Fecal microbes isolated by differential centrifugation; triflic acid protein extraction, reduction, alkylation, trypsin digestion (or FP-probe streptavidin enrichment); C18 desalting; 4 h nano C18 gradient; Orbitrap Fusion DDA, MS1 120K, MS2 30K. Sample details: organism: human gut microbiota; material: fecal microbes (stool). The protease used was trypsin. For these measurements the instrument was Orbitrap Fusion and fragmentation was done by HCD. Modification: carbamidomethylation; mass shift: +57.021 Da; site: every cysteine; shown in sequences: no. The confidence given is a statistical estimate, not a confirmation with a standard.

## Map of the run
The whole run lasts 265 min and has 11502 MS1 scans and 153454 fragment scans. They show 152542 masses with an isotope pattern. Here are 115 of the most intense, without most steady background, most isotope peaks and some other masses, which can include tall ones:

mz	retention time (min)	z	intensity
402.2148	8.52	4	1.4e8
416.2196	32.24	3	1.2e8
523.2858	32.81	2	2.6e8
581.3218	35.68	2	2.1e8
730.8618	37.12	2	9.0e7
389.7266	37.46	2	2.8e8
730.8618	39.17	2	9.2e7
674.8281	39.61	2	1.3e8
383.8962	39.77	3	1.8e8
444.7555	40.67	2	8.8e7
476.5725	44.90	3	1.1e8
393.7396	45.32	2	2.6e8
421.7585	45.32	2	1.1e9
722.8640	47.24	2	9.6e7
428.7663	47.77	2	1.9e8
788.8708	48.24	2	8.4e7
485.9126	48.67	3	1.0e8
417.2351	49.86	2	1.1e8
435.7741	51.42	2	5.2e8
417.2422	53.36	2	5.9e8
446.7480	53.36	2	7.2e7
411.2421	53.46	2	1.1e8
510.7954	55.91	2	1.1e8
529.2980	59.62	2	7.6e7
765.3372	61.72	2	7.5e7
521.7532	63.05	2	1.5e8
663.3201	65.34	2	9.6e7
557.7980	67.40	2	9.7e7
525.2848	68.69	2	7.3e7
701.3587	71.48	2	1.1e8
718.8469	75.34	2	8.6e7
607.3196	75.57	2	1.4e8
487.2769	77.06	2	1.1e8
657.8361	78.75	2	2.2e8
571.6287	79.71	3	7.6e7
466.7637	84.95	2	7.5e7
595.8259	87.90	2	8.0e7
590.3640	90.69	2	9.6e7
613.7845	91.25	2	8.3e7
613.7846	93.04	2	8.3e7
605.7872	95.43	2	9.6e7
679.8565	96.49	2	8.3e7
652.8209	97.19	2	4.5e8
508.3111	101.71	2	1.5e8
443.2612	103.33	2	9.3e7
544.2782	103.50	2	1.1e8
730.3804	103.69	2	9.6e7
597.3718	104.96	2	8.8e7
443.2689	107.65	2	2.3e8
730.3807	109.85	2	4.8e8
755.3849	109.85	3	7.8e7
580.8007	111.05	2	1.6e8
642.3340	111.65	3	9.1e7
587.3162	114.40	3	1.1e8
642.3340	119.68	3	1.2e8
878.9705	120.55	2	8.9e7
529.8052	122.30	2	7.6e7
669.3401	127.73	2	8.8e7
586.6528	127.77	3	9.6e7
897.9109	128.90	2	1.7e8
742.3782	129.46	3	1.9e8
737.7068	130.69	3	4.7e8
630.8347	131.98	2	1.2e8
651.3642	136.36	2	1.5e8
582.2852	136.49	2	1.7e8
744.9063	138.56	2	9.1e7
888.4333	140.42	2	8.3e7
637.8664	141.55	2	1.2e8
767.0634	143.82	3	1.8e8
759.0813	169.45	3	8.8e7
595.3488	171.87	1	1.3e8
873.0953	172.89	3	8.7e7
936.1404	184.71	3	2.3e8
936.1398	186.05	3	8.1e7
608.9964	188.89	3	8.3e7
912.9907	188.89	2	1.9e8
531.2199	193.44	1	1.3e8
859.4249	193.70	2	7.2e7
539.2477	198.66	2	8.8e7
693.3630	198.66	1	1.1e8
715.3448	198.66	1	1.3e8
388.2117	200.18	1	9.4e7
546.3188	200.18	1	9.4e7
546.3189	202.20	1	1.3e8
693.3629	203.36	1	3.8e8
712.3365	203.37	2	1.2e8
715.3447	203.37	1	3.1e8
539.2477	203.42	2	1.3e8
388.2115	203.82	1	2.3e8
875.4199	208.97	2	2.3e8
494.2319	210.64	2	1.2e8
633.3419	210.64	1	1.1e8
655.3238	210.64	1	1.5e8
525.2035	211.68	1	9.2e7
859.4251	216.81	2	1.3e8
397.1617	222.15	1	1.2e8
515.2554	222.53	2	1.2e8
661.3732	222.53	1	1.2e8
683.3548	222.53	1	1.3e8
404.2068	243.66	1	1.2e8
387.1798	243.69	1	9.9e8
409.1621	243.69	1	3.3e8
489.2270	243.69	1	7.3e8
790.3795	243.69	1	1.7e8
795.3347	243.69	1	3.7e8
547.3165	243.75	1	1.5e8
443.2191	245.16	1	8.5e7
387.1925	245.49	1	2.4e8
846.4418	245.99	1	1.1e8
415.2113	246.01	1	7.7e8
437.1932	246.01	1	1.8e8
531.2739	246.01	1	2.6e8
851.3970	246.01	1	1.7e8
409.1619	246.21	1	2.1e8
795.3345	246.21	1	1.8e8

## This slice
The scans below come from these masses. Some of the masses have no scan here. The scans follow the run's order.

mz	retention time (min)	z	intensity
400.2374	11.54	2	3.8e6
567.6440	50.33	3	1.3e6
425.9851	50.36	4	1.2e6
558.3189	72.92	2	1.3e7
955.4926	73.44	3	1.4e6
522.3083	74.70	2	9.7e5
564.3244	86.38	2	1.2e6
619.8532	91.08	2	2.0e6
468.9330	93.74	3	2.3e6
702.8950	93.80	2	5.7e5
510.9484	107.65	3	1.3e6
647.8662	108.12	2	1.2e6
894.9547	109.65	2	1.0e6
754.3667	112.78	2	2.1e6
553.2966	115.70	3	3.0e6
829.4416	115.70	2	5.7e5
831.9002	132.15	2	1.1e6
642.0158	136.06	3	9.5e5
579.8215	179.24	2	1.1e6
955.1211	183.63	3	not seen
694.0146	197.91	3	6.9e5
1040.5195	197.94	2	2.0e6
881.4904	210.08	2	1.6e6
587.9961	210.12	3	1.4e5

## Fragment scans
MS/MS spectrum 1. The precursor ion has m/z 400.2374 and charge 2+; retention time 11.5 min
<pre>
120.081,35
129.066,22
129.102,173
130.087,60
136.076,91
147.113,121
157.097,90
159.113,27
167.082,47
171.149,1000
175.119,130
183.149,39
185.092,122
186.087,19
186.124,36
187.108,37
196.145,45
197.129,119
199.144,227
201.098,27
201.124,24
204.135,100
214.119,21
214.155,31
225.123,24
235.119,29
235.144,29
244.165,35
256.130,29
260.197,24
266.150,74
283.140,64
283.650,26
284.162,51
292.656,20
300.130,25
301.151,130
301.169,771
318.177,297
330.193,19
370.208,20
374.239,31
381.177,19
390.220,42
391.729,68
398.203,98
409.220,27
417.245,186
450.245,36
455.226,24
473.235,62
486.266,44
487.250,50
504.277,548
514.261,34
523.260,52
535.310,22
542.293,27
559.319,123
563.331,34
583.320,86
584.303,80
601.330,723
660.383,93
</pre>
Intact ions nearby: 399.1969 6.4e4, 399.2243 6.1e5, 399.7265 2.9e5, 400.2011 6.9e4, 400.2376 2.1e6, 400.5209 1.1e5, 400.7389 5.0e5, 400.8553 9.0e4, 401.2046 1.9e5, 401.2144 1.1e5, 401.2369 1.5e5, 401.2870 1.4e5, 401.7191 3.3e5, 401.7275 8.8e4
Sequence: VVPSVNGK, firm, 99%
Assigned peaks:
* 129.10 = y1-H2O
* 130.09 = y1-NH3
* 147.11 = y1
* 157.10 = int(PS-CO)
* 167.08 = int(PS-H2O)
* 171.15 = a2
* 185.09 = int(PS)
* 186.12 = y2-H2O
* 187.11 = y2-NH3
* 197.13 = int(VP)
* 199.14 = b2
* 204.14 = y2
* 214.12 = int(VN)
* 266.15 = int(VPS-H2O)
* 284.16 = int(VPS)
* 292.66 = y6-NH3++
* 301.15 = y3-NH3
* 301.17 = y6++
* 318.18 = y3
* 398.20 = int(PSVN)
* 417.25 = y4
* 455.23 = int(PSVNG)
* 486.27 = y5-H2O
* 487.25 = y5-NH3
* 504.28 = y5
* 583.32 = y6-H2O
* 584.30 = y6-NH3
* 601.33 = y6

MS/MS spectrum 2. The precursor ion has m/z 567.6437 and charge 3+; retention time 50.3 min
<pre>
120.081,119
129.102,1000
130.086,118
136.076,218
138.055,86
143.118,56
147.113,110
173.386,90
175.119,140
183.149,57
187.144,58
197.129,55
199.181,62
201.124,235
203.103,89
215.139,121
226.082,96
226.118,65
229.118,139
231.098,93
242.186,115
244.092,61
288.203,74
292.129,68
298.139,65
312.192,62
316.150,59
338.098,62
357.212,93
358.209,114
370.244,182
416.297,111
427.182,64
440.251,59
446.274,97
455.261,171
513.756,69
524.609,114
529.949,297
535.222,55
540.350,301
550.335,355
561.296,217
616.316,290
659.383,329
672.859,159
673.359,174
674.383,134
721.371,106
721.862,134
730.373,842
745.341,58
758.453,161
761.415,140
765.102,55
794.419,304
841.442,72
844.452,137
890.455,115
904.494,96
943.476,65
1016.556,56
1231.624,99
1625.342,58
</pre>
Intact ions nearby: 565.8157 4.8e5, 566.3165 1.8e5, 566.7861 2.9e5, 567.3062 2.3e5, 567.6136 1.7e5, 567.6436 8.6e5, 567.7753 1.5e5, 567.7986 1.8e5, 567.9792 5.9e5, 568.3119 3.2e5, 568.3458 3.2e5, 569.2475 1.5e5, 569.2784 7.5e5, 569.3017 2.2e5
Sequence: IKDLSE[Methyl]DQVNELRK, tentative, 45% or IKDLSED[Methyl]QVNELRK, tentative, 45%
The fragments leave the site open.
Assigned peaks (top candidate):
* 129.10 = y1-H2O
* 130.09 = y1-NH3
* 147.11 = y1
* 242.19 = b2
* 298.14 = int(DLS-H2O)
* 316.15 = int(DLS)
* 357.21 = b3
* 416.30 = y3
* 529.95 = y13+++
* 616.32 = y10++
* 659.38 = y5
* 672.86 = y11++
* 673.36 = y11++ isotope
* 721.37 = y12-H2O++
* 721.86 = y12-NH3++
* 730.37 = y12++
* 758.45 = y6
* 794.42 = y13++
* 943.48 = b8
* 1231.62 = y10

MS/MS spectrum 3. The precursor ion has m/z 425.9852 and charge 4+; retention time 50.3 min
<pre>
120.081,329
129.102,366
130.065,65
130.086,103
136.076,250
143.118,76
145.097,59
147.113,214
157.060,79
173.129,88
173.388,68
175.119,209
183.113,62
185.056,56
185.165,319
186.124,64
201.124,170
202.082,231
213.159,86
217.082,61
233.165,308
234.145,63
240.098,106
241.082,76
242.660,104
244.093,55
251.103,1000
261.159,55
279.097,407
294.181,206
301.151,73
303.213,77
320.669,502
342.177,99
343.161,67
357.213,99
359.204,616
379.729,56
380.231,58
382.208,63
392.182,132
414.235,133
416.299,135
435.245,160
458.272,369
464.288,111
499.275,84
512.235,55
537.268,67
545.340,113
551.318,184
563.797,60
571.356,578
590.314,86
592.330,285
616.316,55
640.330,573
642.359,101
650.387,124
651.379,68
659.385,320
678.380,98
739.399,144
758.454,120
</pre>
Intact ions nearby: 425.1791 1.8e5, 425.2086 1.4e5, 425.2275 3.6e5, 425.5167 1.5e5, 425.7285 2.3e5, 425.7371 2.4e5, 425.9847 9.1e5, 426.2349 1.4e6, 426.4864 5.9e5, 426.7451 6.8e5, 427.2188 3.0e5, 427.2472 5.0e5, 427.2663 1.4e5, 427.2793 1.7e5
Sequence: no confident match

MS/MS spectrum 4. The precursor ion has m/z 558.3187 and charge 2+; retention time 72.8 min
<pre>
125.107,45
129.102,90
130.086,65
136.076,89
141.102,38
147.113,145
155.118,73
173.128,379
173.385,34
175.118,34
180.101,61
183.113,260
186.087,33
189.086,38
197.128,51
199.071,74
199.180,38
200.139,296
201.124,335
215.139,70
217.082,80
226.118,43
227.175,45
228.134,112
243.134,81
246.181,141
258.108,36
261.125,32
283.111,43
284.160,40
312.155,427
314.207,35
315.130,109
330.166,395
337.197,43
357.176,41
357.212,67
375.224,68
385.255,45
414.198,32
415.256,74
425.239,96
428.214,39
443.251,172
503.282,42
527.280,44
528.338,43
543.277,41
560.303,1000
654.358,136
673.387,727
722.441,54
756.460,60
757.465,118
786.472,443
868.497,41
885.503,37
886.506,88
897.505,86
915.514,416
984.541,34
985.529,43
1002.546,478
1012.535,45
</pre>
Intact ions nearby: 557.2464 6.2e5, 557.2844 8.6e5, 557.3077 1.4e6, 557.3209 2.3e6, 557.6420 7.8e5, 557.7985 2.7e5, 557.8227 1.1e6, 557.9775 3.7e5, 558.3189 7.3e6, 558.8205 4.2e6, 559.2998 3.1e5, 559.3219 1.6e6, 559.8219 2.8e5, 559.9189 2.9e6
Sequence: LSELLGQEVK, firm, 99%
Assigned peaks:
* 129.10 = y1-H2O
* 130.09 = y1-NH3
* 147.11 = y1
* 173.13 = a2
* 183.11 = b2-H2O
* 186.09 = int(GQ)
* 189.09 = int(SE-CO)
* 199.07 = int(SE-H2O)
* 199.18 = int(LL-CO)
* 201.12 = b2
* 215.14 = int(EL-CO)
* 217.08 = int(SE)
* 227.18 = int(LL)
* 243.13 = int(EL)
* 246.18 = y2
* 258.11 = int(QE)
* 312.16 = b3-H2O
* 315.13 = int(GQE)
* 330.17 = b3
* 337.20 = y6++
* 357.18 = int(QEV)
* 357.21 = y3-H2O
* 375.22 = y3
* 414.20 = int(GQEV)
* 415.26 = a4
* 425.24 = b4-H2O
* 428.21 = int(LGQE)
* 443.25 = b4
* 503.28 = y4
* 543.28 = y5-NH3
* 560.30 = y5
* 673.39 = y6
* 786.47 = y7
* 897.51 = y8-H2O
* 915.51 = y8
* 984.54 = y9-H2O
* 985.53 = y9-NH3
* 1002.55 = y9

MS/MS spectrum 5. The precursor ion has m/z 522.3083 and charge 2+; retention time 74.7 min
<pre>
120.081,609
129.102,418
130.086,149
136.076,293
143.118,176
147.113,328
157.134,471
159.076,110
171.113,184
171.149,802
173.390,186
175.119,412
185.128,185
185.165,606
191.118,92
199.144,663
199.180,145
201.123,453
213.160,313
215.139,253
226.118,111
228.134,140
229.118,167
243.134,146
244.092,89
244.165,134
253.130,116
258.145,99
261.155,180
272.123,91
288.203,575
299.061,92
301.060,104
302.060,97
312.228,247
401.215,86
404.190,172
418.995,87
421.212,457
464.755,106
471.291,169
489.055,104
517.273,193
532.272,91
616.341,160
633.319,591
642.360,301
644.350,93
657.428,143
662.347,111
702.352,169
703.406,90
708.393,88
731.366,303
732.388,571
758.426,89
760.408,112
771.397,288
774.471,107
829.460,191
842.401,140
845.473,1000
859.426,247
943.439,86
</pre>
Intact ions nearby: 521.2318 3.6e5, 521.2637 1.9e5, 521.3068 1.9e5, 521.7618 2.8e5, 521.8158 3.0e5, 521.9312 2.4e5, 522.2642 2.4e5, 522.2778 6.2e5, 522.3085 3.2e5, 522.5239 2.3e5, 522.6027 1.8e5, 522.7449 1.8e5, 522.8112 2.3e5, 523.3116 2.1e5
Sequence: VVLVTEDIR, firm, 99%
Assigned peaks:
* 171.15 = a2
* 175.12 = y1
* 199.14 = b2
* 288.20 = y2
* 312.23 = b3
* 532.27 = y4
* 633.32 = y5
* 732.39 = y6
* 845.47 = y7

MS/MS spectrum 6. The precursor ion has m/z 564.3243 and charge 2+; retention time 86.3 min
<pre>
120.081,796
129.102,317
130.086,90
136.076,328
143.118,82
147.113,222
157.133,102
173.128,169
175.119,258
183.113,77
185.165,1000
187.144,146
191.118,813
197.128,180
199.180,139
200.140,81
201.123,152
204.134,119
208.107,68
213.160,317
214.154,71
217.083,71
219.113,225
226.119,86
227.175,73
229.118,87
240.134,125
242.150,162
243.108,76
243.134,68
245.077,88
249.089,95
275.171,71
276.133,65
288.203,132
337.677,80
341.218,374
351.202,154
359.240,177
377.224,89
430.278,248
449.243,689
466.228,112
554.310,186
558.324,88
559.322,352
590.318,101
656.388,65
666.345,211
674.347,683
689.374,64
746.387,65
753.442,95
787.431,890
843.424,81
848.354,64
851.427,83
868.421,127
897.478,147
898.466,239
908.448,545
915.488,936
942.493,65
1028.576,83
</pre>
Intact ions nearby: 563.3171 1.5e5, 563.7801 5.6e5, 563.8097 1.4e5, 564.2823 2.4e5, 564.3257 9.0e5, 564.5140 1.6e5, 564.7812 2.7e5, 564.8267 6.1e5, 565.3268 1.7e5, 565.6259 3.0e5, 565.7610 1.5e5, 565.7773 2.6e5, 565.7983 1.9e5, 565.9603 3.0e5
Sequence: VIQIDEAALR, firm, 99%
Assigned peaks:
* 175.12 = y1
* 185.17 = a2
* 201.12 = int(ID-CO)
* 213.16 = b2
* 214.15 = int(IQ-CO)
* 217.08 = int(DE-CO)
* 229.12 = int(ID)
* 242.15 = int(IQ)
* 245.08 = int(DE)
* 288.20 = y2
* 337.68 = y6++
* 341.22 = b3
* 359.24 = y3
* 430.28 = y4
* 449.24 = y8-H2O++
* 559.32 = y5
* 674.35 = y6
* 787.43 = y7
* 897.48 = y8-H2O
* 898.47 = y8-NH3
* 915.49 = y8
* 1028.58 = y9

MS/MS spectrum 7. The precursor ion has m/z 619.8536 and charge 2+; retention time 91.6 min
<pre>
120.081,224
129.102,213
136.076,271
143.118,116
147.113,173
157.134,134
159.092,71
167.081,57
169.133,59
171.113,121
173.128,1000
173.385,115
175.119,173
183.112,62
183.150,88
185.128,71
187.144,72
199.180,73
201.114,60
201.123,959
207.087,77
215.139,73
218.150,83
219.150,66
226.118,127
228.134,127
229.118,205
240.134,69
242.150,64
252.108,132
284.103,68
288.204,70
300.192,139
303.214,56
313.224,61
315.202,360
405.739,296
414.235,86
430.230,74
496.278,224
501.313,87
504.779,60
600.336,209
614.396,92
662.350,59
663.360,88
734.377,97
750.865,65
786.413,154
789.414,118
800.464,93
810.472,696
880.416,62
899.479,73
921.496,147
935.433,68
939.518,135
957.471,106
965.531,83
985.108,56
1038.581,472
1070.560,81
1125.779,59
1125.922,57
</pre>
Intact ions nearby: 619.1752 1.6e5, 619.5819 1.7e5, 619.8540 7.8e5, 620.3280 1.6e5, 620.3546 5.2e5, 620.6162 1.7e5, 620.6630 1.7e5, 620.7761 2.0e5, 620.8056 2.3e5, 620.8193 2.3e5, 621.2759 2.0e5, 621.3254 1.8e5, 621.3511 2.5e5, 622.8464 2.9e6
Sequence: TVVEPLGLDPAK, firm, 99%
Assigned peaks:
* 129.10 = y1-H2O
* 143.12 = int(LG-CO)
* 147.11 = y1
* 171.11 = int(LG)
* 173.13 = a2
* 183.11 = b2-H2O
* 201.12 = b2
* 218.15 = y2
* 229.12 = int(VE)
* 300.19 = b3
* 315.20 = y3
* 405.74 = y8++
* 430.23 = y4
* 496.28 = int(PLGLD)
* 600.34 = y6
* 810.47 = y8
* 921.50 = y9-H2O
* 939.52 = y9
* 1038.58 = y10

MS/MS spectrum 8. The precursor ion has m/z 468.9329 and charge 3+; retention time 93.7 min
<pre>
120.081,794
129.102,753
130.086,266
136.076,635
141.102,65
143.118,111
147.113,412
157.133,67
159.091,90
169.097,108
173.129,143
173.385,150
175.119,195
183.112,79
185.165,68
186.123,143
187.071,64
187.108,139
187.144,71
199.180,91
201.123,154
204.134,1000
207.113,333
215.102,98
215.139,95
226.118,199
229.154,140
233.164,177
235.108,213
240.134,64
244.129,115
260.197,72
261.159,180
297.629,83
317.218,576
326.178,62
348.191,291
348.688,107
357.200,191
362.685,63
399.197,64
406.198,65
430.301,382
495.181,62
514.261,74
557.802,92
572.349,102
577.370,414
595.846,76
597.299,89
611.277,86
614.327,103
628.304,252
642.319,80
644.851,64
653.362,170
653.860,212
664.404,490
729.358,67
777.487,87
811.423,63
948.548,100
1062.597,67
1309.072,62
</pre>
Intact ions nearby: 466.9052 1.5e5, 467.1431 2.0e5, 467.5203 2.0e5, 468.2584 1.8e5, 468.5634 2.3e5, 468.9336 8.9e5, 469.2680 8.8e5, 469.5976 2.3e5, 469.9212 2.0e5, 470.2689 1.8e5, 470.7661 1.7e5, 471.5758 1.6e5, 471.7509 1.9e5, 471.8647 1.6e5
Sequence: VDKNGNLSFLIGK, firm, 99%
Assigned peaks:
* 120.08 = imm(F)
* 129.10 = y1-H2O
* 130.09 = y1-NH3
* 147.11 = y1
* 173.13 = int(LS-CO)
* 183.11 = int(LS-H2O)
* 186.12 = y2-H2O
* 187.11 = a2
* 201.12 = int(LS)
* 204.13 = y2
* 207.11 = int(SF-CO)
* 215.10 = b2
* 233.16 = int(FL-CO)
* 235.11 = int(SF)
* 244.13 = int(DK)
* 261.16 = int(FL)
* 317.22 = y3
* 348.19 = int(LSF)
* 362.69 = b7-NH3++
* 399.20 = int(NGNL)
* 406.20 = b8-NH3++
* 430.30 = y4
* 514.26 = b5
* 577.37 = y5
* 595.85 = y11++
* 611.28 = b6-NH3
* 628.30 = b6
* 644.85 = y12-NH3++
* 653.36 = y12++
* 653.86 = y12++ isotope
* 664.40 = y6
* 777.49 = y7
* 948.55 = y9
* 1062.60 = y10

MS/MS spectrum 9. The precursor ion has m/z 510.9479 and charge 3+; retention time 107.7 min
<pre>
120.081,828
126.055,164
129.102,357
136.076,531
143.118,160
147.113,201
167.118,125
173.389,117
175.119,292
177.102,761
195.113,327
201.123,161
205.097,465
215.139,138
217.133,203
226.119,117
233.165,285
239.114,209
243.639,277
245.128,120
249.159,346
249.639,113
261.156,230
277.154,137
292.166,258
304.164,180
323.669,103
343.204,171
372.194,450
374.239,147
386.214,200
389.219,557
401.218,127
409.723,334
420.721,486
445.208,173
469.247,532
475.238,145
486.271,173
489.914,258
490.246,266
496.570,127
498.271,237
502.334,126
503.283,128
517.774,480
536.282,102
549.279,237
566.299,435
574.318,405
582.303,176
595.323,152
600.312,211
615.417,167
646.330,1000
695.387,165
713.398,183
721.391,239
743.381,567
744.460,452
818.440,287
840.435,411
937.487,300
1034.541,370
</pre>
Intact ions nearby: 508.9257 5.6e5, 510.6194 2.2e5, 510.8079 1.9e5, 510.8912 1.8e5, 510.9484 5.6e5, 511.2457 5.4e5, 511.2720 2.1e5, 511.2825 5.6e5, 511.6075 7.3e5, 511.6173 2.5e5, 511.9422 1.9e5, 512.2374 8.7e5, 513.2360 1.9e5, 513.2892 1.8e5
Sequence: FITHTLPFAEINK, firm, 99%
Assigned peaks:
* 120.08 = imm(F)
* 129.10 = y1-H2O
* 147.11 = y1
* 233.17 = a2
* 374.24 = y3
* 409.72 = y7++
* 445.21 = int(PFAE)
* 503.28 = y4
* 574.32 = y5
* 582.30 = b5-H2O
* 600.31 = b5
* 695.39 = b6-H2O
* 713.40 = b6
* 721.39 = y6
* 818.44 = y7

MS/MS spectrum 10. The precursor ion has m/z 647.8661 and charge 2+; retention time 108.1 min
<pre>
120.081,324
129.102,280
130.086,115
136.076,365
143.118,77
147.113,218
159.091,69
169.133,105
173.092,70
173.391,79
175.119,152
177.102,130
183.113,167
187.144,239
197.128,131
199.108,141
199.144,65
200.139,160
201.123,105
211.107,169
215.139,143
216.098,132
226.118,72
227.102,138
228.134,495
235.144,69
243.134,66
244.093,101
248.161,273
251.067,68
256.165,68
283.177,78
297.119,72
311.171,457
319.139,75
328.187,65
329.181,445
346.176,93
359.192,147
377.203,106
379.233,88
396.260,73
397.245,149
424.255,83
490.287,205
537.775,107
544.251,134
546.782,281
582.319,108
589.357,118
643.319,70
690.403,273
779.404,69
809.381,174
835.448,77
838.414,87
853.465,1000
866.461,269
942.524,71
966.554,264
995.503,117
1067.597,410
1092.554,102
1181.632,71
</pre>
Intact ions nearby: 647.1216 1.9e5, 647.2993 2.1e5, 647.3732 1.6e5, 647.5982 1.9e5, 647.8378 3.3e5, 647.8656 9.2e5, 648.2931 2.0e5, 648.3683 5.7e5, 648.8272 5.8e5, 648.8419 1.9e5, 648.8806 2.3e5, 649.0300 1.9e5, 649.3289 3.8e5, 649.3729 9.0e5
Sequence: LNTIYTVIETK, firm, 99%
Assigned peaks:
* 129.10 = y1-H2O
* 130.09 = y1-NH3
* 136.08 = imm(Y)
* 147.11 = y1
* 183.11 = int(TV-H2O)
* 187.14 = int(TI-CO)
* 197.13 = int(TI-H2O)
* 200.14 = a2
* 201.12 = int(TV)
* 211.11 = b2-NH3
* 215.14 = int(TI)
* 216.10 = int(NT)
* 228.13 = b2
* 243.13 = int(IE)
* 248.16 = y2
* 311.17 = b3-H2O
* 329.18 = b3
* 359.19 = y3-H2O
* 377.20 = y3
* 424.26 = b4-H2O
* 490.29 = y4
* 582.32 = y10-H2O++
* 589.36 = y5
* 690.40 = y6
* 835.45 = y7-H2O
* 853.47 = y7
* 966.55 = y8
* 1067.60 = y9
* 1181.63 = y10

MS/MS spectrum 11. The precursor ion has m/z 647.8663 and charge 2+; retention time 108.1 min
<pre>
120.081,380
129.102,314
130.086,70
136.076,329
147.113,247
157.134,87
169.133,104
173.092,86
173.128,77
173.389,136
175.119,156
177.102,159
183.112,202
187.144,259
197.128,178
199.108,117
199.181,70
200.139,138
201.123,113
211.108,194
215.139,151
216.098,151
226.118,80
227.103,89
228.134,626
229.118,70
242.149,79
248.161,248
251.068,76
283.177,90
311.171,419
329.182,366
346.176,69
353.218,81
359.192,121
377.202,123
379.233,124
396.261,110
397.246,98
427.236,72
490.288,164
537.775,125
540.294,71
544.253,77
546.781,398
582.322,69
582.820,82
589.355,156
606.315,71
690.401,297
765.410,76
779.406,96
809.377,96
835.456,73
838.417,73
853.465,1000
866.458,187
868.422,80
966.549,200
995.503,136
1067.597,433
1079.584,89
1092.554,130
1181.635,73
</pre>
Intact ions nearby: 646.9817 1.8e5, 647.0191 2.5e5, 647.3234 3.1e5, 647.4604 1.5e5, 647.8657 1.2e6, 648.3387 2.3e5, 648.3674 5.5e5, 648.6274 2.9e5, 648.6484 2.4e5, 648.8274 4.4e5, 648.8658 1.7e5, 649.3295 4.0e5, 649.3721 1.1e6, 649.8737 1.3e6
Same precursor as scan 10 and at about the same time. Recurring here: that scan's y3, y4, y5, y6, y7, y8, y9 and y10.
Sequence: LNTIYTVIETK, firm, 99%
Assigned peaks:
* 129.10 = y1-H2O
* 130.09 = y1-NH3
* 136.08 = imm(Y)
* 147.11 = y1
* 173.13 = int(TV-CO)
* 183.11 = int(TV-H2O)
* 187.14 = int(TI-CO)
* 197.13 = int(TI-H2O)
* 200.14 = a2
* 201.12 = int(TV)
* 211.11 = b2-NH3
* 215.14 = int(TI)
* 216.10 = int(NT)
* 228.13 = b2
* 248.16 = y2
* 311.17 = b3-H2O
* 329.18 = b3
* 359.19 = y3-H2O
* 377.20 = y3
* 427.24 = y7++
* 490.29 = y4
* 582.32 = y10-H2O++
* 582.82 = y10-H2O++ isotope
* 589.36 = y5
* 690.40 = y6
* 835.46 = y7-H2O
* 853.47 = y7
* 966.55 = y8
* 1067.60 = y9
* 1181.64 = y10

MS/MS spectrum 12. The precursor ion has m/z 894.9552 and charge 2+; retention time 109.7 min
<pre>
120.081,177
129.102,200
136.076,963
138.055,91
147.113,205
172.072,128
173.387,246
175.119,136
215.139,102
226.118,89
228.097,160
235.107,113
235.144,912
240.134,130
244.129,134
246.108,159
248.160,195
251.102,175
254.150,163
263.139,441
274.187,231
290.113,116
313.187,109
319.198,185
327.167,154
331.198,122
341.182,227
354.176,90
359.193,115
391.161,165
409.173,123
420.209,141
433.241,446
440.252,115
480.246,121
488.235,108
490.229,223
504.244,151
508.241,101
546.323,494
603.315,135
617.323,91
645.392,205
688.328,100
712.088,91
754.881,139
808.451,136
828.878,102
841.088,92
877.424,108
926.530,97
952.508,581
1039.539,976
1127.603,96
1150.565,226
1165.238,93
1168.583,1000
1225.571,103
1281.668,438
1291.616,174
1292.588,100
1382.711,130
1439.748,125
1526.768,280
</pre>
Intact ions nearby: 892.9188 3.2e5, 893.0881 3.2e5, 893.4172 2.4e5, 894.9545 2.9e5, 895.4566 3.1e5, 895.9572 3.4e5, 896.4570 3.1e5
Sequence: VYSGTLESGSYVLNATK, firm, 99%
Assigned peaks:
* 129.10 = y1-H2O
* 136.08 = imm(Y)
* 147.11 = y1
* 215.14 = int(TL)
* 228.10 = int(SGT-H2O)
* 235.14 = a2
* 246.11 = int(SGT)
* 248.16 = y2
* 251.10 = int(YS)
* 263.14 = b2
* 319.20 = y3
* 359.19 = int(SGTL)
* 409.17 = int(YSGT)
* 433.24 = y4
* 480.25 = a5
* 490.23 = b5-H2O
* 508.24 = b5
* 546.32 = y5
* 603.32 = b6-H2O
* 645.39 = y6
* 754.88 = y15-H2O++
* 808.45 = y7
* 952.51 = y9
* 1039.54 = y10
* 1150.57 = y11-H2O
* 1168.58 = y11
* 1225.57 = b12-H2O
* 1281.67 = y12
* 1382.71 = y13
* 1439.75 = y14
* 1526.77 = y15

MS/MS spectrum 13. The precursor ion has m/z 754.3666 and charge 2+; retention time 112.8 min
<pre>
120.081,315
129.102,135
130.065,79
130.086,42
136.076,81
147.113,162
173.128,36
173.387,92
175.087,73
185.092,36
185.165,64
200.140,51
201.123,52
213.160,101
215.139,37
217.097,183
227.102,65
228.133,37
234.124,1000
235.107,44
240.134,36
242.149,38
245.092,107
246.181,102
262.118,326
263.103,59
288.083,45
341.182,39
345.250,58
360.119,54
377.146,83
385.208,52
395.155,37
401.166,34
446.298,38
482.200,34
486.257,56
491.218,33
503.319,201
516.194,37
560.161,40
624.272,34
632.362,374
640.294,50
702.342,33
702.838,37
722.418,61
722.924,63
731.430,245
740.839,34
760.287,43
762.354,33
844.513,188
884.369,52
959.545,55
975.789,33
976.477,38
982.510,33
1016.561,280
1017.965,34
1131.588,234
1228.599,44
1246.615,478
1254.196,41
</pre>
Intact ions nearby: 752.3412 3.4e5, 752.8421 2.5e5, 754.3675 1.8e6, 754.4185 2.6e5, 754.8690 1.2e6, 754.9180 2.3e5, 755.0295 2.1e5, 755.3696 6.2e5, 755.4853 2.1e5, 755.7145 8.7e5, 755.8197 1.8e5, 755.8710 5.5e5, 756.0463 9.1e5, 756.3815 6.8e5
Sequence: NFDDGDLVEGTVVK, firm, 99%
Assigned peaks:
* 120.08 = imm(F)
* 129.10 = y1-H2O
* 130.09 = y1-NH3
* 147.11 = y1
* 173.13 = int(TV-CO)
* 185.17 = int(LV-CO)
* 201.12 = int(TV)
* 213.16 = int(LV)
* 234.12 = a2
* 235.11 = int(FD-CO)
* 245.09 = b2-NH3
* 246.18 = y2
* 262.12 = b2
* 263.10 = int(FD)
* 288.08 = int(DDG)
* 345.25 = y3
* 360.12 = b3-NH3
* 377.15 = b3
* 385.21 = int(GDLV)
* 401.17 = int(DGDL)
* 446.30 = y4
* 503.32 = y5
* 632.36 = y6
* 731.43 = y7
* 844.51 = y8
* 959.55 = y9
* 1016.56 = y10
* 1131.59 = y11
* 1228.60 = y12-H2O
* 1246.62 = y12

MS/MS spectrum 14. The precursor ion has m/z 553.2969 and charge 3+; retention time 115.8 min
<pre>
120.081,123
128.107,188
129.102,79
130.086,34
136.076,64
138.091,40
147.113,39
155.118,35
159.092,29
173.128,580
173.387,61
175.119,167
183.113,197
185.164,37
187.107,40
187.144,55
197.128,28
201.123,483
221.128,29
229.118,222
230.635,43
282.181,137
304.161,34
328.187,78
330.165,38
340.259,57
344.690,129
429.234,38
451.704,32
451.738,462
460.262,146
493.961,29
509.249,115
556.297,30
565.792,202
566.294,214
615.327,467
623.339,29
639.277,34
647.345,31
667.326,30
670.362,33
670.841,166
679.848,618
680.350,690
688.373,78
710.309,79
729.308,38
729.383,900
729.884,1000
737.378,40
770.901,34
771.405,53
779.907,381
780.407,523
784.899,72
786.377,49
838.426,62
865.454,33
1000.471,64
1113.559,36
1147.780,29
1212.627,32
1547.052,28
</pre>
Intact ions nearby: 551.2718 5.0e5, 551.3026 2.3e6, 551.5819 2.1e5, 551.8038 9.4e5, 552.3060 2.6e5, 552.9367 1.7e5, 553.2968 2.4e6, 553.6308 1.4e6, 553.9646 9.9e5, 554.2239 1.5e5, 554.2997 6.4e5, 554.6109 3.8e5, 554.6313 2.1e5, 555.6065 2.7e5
Sequence: VTVEVLDVDLDRER, firm, 99%
Assigned peaks:
* 173.13 = a2
* 175.12 = y1
* 183.11 = b2-H2O
* 201.12 = b2
* 229.12 = int(VE)
* 230.64 = y3++
* 282.18 = b3-H2O
* 304.16 = y2
* 328.19 = int(VEV)
* 330.17 = int(TVE)
* 344.69 = y5++
* 429.23 = b4
* 451.74 = y7++
* 460.26 = y3
* 509.25 = y8++
* 565.79 = y9++
* 566.29 = y9++ isotope
* 615.33 = y10++
* 670.36 = y5-H2O
* 670.84 = y11-H2O++
* 679.85 = y11++
* 680.35 = y11++ isotope
* 688.37 = y5
* 729.38 = y12++
* 729.88 = y12++ isotope
* 770.90 = y13-H2O++
* 771.41 = y13-H2O++ isotope
* 779.91 = y13++
* 780.41 = y13++ isotope
* 786.38 = y6-NH3
* 1000.47 = y8-NH3
* 1113.56 = y9-NH3
* 1212.63 = y10-NH3

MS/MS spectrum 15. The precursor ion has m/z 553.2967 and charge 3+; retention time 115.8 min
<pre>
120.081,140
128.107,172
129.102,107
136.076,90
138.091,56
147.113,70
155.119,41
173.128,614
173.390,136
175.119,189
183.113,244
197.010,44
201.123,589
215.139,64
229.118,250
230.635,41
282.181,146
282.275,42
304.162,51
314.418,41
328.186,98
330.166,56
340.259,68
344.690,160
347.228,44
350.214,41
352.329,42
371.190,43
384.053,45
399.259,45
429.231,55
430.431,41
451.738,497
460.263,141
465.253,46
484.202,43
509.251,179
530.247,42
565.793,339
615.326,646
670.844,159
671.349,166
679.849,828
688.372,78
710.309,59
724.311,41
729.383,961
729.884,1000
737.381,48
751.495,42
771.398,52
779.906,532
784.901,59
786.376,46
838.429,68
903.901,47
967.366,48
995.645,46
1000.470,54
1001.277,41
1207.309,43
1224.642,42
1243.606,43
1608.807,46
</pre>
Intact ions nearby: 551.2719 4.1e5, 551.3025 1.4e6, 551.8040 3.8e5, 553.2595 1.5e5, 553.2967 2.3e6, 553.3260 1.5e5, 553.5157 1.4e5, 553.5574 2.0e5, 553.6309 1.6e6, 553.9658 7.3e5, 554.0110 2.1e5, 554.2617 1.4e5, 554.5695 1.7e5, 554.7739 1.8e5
Same precursor as scan 14 and at about the same time. Recurring here: that scan's y5++, y7++, y8++, y9++, y10++, y11++, y12++ and y13++.
Sequence: VTVEVLDVDLDRER, firm, 99%
Assigned peaks:
* 173.13 = a2
* 175.12 = y1
* 183.11 = b2-H2O
* 201.12 = b2
* 229.12 = int(VE)
* 230.64 = y3++
* 282.18 = b3-H2O
* 304.16 = y2
* 328.19 = int(VEV)
* 330.17 = int(TVE)
* 344.69 = y5++
* 429.23 = b4
* 451.74 = y7++
* 460.26 = y3
* 509.25 = y8++
* 565.79 = y9++
* 615.33 = y10++
* 670.84 = y11-H2O++
* 671.35 = y5-NH3
* 679.85 = y11++
* 688.37 = y5
* 729.38 = y12++
* 729.88 = y12++ isotope
* 771.40 = y13-NH3++
* 779.91 = y13++
* 786.38 = y6-NH3
* 1000.47 = y8-NH3

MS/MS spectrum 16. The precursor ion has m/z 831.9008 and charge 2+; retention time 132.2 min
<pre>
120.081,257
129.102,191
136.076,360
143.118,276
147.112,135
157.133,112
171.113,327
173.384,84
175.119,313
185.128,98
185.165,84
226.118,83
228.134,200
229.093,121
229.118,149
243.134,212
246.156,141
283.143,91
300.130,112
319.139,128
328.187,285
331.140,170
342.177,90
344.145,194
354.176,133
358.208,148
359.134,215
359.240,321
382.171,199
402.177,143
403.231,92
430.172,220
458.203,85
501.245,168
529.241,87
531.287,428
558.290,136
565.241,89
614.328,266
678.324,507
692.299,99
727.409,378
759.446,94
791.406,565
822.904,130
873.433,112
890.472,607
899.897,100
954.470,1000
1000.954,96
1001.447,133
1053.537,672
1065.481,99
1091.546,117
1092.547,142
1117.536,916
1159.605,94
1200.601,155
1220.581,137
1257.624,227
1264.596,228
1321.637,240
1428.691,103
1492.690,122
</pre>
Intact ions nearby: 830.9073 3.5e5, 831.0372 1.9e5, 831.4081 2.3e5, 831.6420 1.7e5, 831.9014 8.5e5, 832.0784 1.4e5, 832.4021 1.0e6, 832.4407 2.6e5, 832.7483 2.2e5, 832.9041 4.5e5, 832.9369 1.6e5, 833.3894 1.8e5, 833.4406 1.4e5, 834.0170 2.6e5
Sequence: VAGNGFYYLM[Oxidation]GDIAR, firm, 99%
Assigned peaks:
* 120.08 = imm(F)
* 136.08 = imm(Y)
* 143.12 = a2
* 157.13 = int(IA-CO)
* 171.11 = b2
* 175.12 = y1
* 185.13 = int(IA)
* 228.13 = b3
* 229.09 = int(GNG)
* 229.12 = int(DI)
* 246.16 = y2
* 300.13 = int(AGNG)
* 319.14 = int(NGF)
* 342.18 = b4
* 359.24 = y3
* 382.17 = b5-NH3
* 529.24 = b6-NH3
* 531.29 = y5
* 614.33 = y6-CH4SO
* 678.32 = y6
* 692.30 = b7-NH3
* 727.41 = y7-CH4SO
* 791.41 = y7
* 890.47 = y8-CH4SO
* 954.47 = y8
* 1053.54 = y9-CH4SO
* 1117.54 = y9
* 1200.60 = y10-CH4SO
* 1257.62 = y11-CH4SO
* 1264.60 = y10
* 1428.69 = y13-CH4SO
* 1492.69 = y13

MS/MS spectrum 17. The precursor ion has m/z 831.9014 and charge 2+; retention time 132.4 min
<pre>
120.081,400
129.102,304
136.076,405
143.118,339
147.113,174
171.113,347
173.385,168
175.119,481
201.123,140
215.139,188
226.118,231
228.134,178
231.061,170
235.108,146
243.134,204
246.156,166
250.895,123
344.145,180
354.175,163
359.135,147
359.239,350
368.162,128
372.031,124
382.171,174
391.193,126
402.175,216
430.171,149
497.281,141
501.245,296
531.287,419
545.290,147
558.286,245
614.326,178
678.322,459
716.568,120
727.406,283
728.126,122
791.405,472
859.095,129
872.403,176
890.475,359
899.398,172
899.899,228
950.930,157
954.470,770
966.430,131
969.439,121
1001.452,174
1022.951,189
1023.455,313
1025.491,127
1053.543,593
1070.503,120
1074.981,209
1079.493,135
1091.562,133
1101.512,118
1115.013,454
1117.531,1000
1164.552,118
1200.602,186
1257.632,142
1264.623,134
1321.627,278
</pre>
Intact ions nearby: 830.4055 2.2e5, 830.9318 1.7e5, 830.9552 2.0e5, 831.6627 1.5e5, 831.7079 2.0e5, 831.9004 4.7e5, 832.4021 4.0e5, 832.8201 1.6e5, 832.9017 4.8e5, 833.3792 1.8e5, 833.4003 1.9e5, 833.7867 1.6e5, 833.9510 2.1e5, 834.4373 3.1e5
Same precursor as scan 16 and at about the same time. Shared peaks include that scan's y1, y2, y3, y5, y6, y7, y8 and y9.
Sequence: VAGNGFYYLM[Oxidation]GDIAR, firm, 99%
Assigned peaks:
* 120.08 = imm(F)
* 136.08 = imm(Y)
* 143.12 = a2
* 171.11 = b2
* 175.12 = y1
* 228.13 = b3
* 246.16 = y2
* 359.24 = y3
* 368.16 = int(GFY)
* 382.17 = b5-NH3
* 531.29 = y5
* 614.33 = y6-CH4SO
* 678.32 = y6
* 727.41 = y7-CH4SO
* 791.41 = y7
* 872.40 = b8
* 890.48 = y8-CH4SO
* 954.47 = y8
* 1053.54 = y9-CH4SO
* 1117.53 = y9
* 1200.60 = y10-CH4SO
* 1257.63 = y11-CH4SO
* 1321.63 = y11

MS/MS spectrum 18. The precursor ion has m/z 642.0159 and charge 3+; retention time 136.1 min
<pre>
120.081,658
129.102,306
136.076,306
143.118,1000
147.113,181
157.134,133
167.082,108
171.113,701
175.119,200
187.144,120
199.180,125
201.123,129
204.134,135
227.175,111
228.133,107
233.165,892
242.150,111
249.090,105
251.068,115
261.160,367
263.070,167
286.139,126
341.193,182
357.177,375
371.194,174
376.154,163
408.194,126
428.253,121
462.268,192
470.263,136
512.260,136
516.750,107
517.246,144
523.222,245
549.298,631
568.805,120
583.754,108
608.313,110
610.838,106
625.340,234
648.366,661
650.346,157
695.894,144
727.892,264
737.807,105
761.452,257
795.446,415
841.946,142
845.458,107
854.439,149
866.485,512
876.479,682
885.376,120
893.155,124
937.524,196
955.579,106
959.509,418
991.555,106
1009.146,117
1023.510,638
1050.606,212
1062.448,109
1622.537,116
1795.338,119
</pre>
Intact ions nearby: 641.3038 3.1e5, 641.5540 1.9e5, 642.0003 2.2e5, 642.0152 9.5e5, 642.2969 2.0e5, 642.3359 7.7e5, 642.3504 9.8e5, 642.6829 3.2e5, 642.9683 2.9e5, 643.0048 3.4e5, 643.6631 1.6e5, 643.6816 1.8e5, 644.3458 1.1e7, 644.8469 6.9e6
Sequence: AVADLGVTM[Oxidation]LAAGIGNIHGK, firm, 99%
Assigned peaks:
* 129.10 = y1-H2O
* 143.12 = a2
* 147.11 = y1
* 171.11 = b2
* 204.13 = y2
* 228.13 = int(GIG)
* 242.15 = b3
* 286.14 = int(VAD)
* 341.19 = y3
* 357.18 = b4
* 470.26 = b5
* 608.31 = y6-NH3
* 625.34 = y6
* 695.89 = y15-CH4SO++
* 727.89 = y15++
* 795.45 = y8
* 841.95 = y17++
* 866.49 = y9
* 937.52 = y10
* 1050.61 = y11

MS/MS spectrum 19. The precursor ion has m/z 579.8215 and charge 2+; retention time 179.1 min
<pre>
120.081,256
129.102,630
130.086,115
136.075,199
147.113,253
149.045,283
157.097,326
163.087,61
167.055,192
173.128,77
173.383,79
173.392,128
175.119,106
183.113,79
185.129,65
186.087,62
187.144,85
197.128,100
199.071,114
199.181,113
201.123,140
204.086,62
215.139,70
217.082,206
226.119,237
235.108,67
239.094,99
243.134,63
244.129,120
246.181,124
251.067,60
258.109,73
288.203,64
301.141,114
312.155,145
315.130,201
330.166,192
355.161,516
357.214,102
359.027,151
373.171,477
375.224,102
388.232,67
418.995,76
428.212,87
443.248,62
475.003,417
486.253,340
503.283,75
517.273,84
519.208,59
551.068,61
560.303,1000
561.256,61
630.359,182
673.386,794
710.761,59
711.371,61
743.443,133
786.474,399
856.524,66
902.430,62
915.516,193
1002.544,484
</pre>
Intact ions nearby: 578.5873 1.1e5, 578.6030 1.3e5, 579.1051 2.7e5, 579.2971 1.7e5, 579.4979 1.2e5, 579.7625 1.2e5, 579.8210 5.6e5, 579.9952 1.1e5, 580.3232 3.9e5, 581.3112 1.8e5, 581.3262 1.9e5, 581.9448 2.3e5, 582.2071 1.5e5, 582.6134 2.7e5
Relative to scan 4, the neutral mass is about 43.01 Da heavier. Recurring here: scan 4's y2, y3, y4, y5, y6, y7, y8 and y9. Moved by the same mass: that scan's b2 to 244.13, b3 to 373.17, b4 to 486.25.
Sequence: [Carbamyl]-LSELLGQEVK, good, 90%
Assigned peaks:
* 129.10 = a1
* 130.09 = y1-NH3
* 147.11 = y1
* 157.10 = b1
* 186.09 = int(GQ)
* 199.07 = int(SE-H2O)
* 215.14 = int(EL-CO)
* 217.08 = int(SE)
* 226.12 = b2-H2O
* 243.13 = int(EL)
* 244.13 = b2
* 246.18 = y2
* 258.11 = int(QE)
* 312.16 = int(SEL-H2O)
* 315.13 = int(GQE)
* 330.17 = int(SEL)
* 355.16 = b3-H2O
* 357.21 = y3-H2O
* 373.17 = b3
* 375.22 = y3
* 428.21 = int(LGQE)
* 443.25 = int(SELL)
* 486.25 = b4
* 503.28 = y4
* 560.30 = y5
* 673.39 = y6
* 786.47 = y7
* 915.52 = y8
* 1002.54 = y9

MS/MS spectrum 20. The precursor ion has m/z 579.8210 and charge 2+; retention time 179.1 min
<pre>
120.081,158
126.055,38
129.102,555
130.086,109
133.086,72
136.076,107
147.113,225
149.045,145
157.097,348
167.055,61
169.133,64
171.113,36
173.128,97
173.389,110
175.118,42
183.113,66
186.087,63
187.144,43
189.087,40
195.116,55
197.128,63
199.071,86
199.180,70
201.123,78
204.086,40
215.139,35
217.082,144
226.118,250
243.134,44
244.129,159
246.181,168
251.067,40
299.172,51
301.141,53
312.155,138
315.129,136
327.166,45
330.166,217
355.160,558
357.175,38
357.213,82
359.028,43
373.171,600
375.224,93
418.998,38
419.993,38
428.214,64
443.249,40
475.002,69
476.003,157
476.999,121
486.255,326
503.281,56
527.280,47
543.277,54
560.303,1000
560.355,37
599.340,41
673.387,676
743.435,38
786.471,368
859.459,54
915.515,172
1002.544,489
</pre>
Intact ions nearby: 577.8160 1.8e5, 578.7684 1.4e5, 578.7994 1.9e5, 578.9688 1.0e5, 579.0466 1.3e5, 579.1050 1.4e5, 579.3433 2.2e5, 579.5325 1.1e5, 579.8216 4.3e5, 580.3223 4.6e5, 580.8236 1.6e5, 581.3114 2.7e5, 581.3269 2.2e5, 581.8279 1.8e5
Same precursor as scan 19 and at about the same time. The peaks in common include that scan's y2, y3, y4, y5, y6, y7, y8 and y9.
Sequence: [Carbamyl]-LSELLGQEVK, good, 90%
Assigned peaks:
* 129.10 = a1
* 130.09 = y1-NH3
* 147.11 = y1
* 157.10 = b1
* 171.11 = int(LG)
* 186.09 = int(GQ)
* 189.09 = int(SE-CO)
* 199.07 = int(SE-H2O)
* 215.14 = int(EL-CO)
* 217.08 = int(SE)
* 226.12 = b2-H2O
* 243.13 = int(EL)
* 244.13 = b2
* 246.18 = y2
* 299.17 = int(LGQ)
* 312.16 = int(SEL-H2O)
* 315.13 = int(GQE)
* 330.17 = int(SEL)
* 355.16 = b3-H2O
* 357.18 = int(QEV)
* 357.21 = y3-H2O
* 373.17 = b3
* 375.22 = y3
* 428.21 = int(LGQE)
* 443.25 = int(SELL)
* 486.26 = b4
* 503.28 = y4
* 543.28 = y5-NH3
* 560.30 = y5
* 599.34 = b5
* 673.39 = y6
* 786.47 = y7
* 915.52 = y8
* 1002.54 = y9

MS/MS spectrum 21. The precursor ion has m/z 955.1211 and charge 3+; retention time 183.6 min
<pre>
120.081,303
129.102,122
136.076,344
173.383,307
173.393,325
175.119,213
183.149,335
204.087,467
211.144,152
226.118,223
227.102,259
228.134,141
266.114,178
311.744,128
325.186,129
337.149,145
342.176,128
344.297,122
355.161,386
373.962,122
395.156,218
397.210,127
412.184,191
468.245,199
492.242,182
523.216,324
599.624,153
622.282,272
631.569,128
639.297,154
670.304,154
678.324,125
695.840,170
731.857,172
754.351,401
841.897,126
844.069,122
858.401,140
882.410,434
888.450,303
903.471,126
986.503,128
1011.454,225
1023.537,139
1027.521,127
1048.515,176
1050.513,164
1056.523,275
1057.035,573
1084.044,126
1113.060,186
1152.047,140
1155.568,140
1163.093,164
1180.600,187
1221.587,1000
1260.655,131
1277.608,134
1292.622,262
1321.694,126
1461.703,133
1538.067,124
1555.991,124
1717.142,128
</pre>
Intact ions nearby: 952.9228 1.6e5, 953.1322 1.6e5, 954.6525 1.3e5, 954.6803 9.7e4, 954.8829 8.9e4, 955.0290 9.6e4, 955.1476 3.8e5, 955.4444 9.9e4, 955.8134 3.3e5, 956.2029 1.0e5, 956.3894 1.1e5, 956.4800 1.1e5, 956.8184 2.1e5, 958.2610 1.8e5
Sequence: no peptide assigned

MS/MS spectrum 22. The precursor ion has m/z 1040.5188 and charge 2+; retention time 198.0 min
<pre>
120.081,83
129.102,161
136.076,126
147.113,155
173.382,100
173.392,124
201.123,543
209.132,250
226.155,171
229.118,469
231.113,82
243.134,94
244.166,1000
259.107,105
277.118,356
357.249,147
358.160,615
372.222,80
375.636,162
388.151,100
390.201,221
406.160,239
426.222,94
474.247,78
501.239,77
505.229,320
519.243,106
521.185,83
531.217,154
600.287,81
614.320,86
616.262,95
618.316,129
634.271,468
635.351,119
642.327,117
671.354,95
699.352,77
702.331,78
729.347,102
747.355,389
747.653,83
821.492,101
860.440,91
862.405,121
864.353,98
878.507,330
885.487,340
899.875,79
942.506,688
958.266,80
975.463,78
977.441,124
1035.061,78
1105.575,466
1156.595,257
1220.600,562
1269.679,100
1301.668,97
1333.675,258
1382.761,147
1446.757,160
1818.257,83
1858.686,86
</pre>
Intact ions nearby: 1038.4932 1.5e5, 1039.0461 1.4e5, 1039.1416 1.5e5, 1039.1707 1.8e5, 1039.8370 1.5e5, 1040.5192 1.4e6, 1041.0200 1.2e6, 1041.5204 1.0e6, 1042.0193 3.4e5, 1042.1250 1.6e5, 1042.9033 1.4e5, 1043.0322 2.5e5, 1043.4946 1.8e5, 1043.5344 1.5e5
Sequence: DIEFELLDYGPNGM[Oxidation]LLPK, firm, 99%
Assigned peaks:
* 120.08 = imm(F)
* 129.10 = y1-H2O
* 136.08 = imm(Y)
* 147.11 = y1
* 201.12 = a2
* 226.16 = y2-H2O
* 229.12 = b2
* 243.13 = int(IE)
* 244.17 = y2
* 259.11 = int(EF-H2O)
* 277.12 = int(EF)
* 357.25 = y3
* 358.16 = b3
* 388.15 = int(EFE-H2O)
* 390.20 = int(IEF)
* 406.16 = int(EFE)
* 505.23 = b4
* 519.24 = int(IEFE)
* 616.26 = b5-H2O
* 634.27 = b5
* 642.33 = int(PNGM[Oxidation]LL)
* 729.35 = b6-H2O
* 747.36 = b6
* 821.49 = y8-CH4SO
* 860.44 = b7
* 878.51 = y9-CH4SO
* 885.49 = y8
* 942.51 = y9
* 975.46 = b8
* 1105.58 = y10
* 1156.60 = y11-CH4SO
* 1220.60 = y11
* 1269.68 = y12-CH4SO
* 1333.68 = y12
* 1382.76 = y13-CH4SO
* 1446.76 = y13

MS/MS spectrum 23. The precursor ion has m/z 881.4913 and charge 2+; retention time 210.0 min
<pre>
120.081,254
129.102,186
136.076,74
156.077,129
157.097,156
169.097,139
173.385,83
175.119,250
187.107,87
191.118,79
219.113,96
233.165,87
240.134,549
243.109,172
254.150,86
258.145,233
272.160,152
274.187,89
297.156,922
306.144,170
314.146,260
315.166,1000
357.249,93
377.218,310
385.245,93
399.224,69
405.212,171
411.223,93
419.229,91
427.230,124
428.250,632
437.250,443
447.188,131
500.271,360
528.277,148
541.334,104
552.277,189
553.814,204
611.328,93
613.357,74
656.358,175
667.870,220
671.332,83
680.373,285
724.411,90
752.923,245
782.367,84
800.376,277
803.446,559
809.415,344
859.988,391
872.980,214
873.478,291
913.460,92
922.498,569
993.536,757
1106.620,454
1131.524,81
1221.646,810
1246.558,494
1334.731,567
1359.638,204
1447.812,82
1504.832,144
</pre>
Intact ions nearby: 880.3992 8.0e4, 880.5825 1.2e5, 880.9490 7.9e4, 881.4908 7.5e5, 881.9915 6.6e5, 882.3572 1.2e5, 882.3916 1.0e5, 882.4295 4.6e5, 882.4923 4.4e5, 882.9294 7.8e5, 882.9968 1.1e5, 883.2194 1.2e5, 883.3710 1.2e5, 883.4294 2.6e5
Sequence: [Carbamyl]-LTGLLDLALEKDYVR, good, 90%
Assigned peaks:
* 129.10 = a1
* 136.08 = imm(Y)
* 157.10 = b1
* 175.12 = y1
* 240.13 = b2-H2O
* 254.15 = int(TGL-H2O)
* 258.15 = b2
* 272.16 = int(TGL)
* 274.19 = y2
* 297.16 = b3-H2O
* 315.17 = b3
* 385.25 = int(TGLL)
* 399.22 = int(GLLD)
* 428.25 = b4
* 437.25 = y3
* 541.33 = b5
* 552.28 = y4
* 553.81 = y9++
* 611.33 = y10++
* 656.36 = b6
* 667.87 = y11++
* 680.37 = y5
* 724.41 = y12++
* 752.92 = y13++
* 803.45 = y14++
* 809.42 = y6
* 872.98 = precursor-NH3++
* 873.48 = precursor-NH3++ isotope
* 922.50 = y7
* 993.54 = y8
* 1106.62 = y9
* 1221.65 = y10
* 1334.73 = y11
* 1447.81 = y12
* 1504.83 = y13

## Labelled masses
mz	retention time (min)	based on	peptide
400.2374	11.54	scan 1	VVPSVNGK
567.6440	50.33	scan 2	IKDLSE[Methyl]DQVNELRK (site uncertain)
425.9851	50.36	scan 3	unassigned
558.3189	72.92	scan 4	LSELLGQEVK
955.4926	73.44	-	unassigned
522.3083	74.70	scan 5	VVLVTEDIR
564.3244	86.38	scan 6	VIQIDEAALR
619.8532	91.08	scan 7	TVVEPLGLDPAK
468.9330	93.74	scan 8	VDKNGNLSFLIGK
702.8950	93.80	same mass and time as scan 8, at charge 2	VDKNGNLSFLIGK
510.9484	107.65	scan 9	FITHTLPFAEINK
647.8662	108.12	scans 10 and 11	LNTIYTVIETK
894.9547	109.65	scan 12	VYSGTLESGSYVLNATK
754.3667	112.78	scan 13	NFDDGDLVEGTVVK
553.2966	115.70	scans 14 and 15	VTVEVLDVDLDRER
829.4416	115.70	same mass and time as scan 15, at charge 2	VTVEVLDVDLDRER
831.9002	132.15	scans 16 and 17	VAGNGFYYLM[Oxidation]GDIAR
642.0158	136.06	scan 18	AVADLGVTM[Oxidation]LAAGIGNIHGK
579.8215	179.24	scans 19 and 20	[Carbamyl]-LSELLGQEVK
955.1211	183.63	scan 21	unassigned
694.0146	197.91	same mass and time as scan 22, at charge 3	DIEFELLDYGPNGM[Oxidation]LLPK
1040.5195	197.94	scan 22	DIEFELLDYGPNGM[Oxidation]LLPK
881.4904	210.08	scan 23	[Carbamyl]-LTGLLDLALEKDYVR
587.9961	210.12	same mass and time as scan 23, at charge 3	[Carbamyl]-LTGLLDLALEKDYVR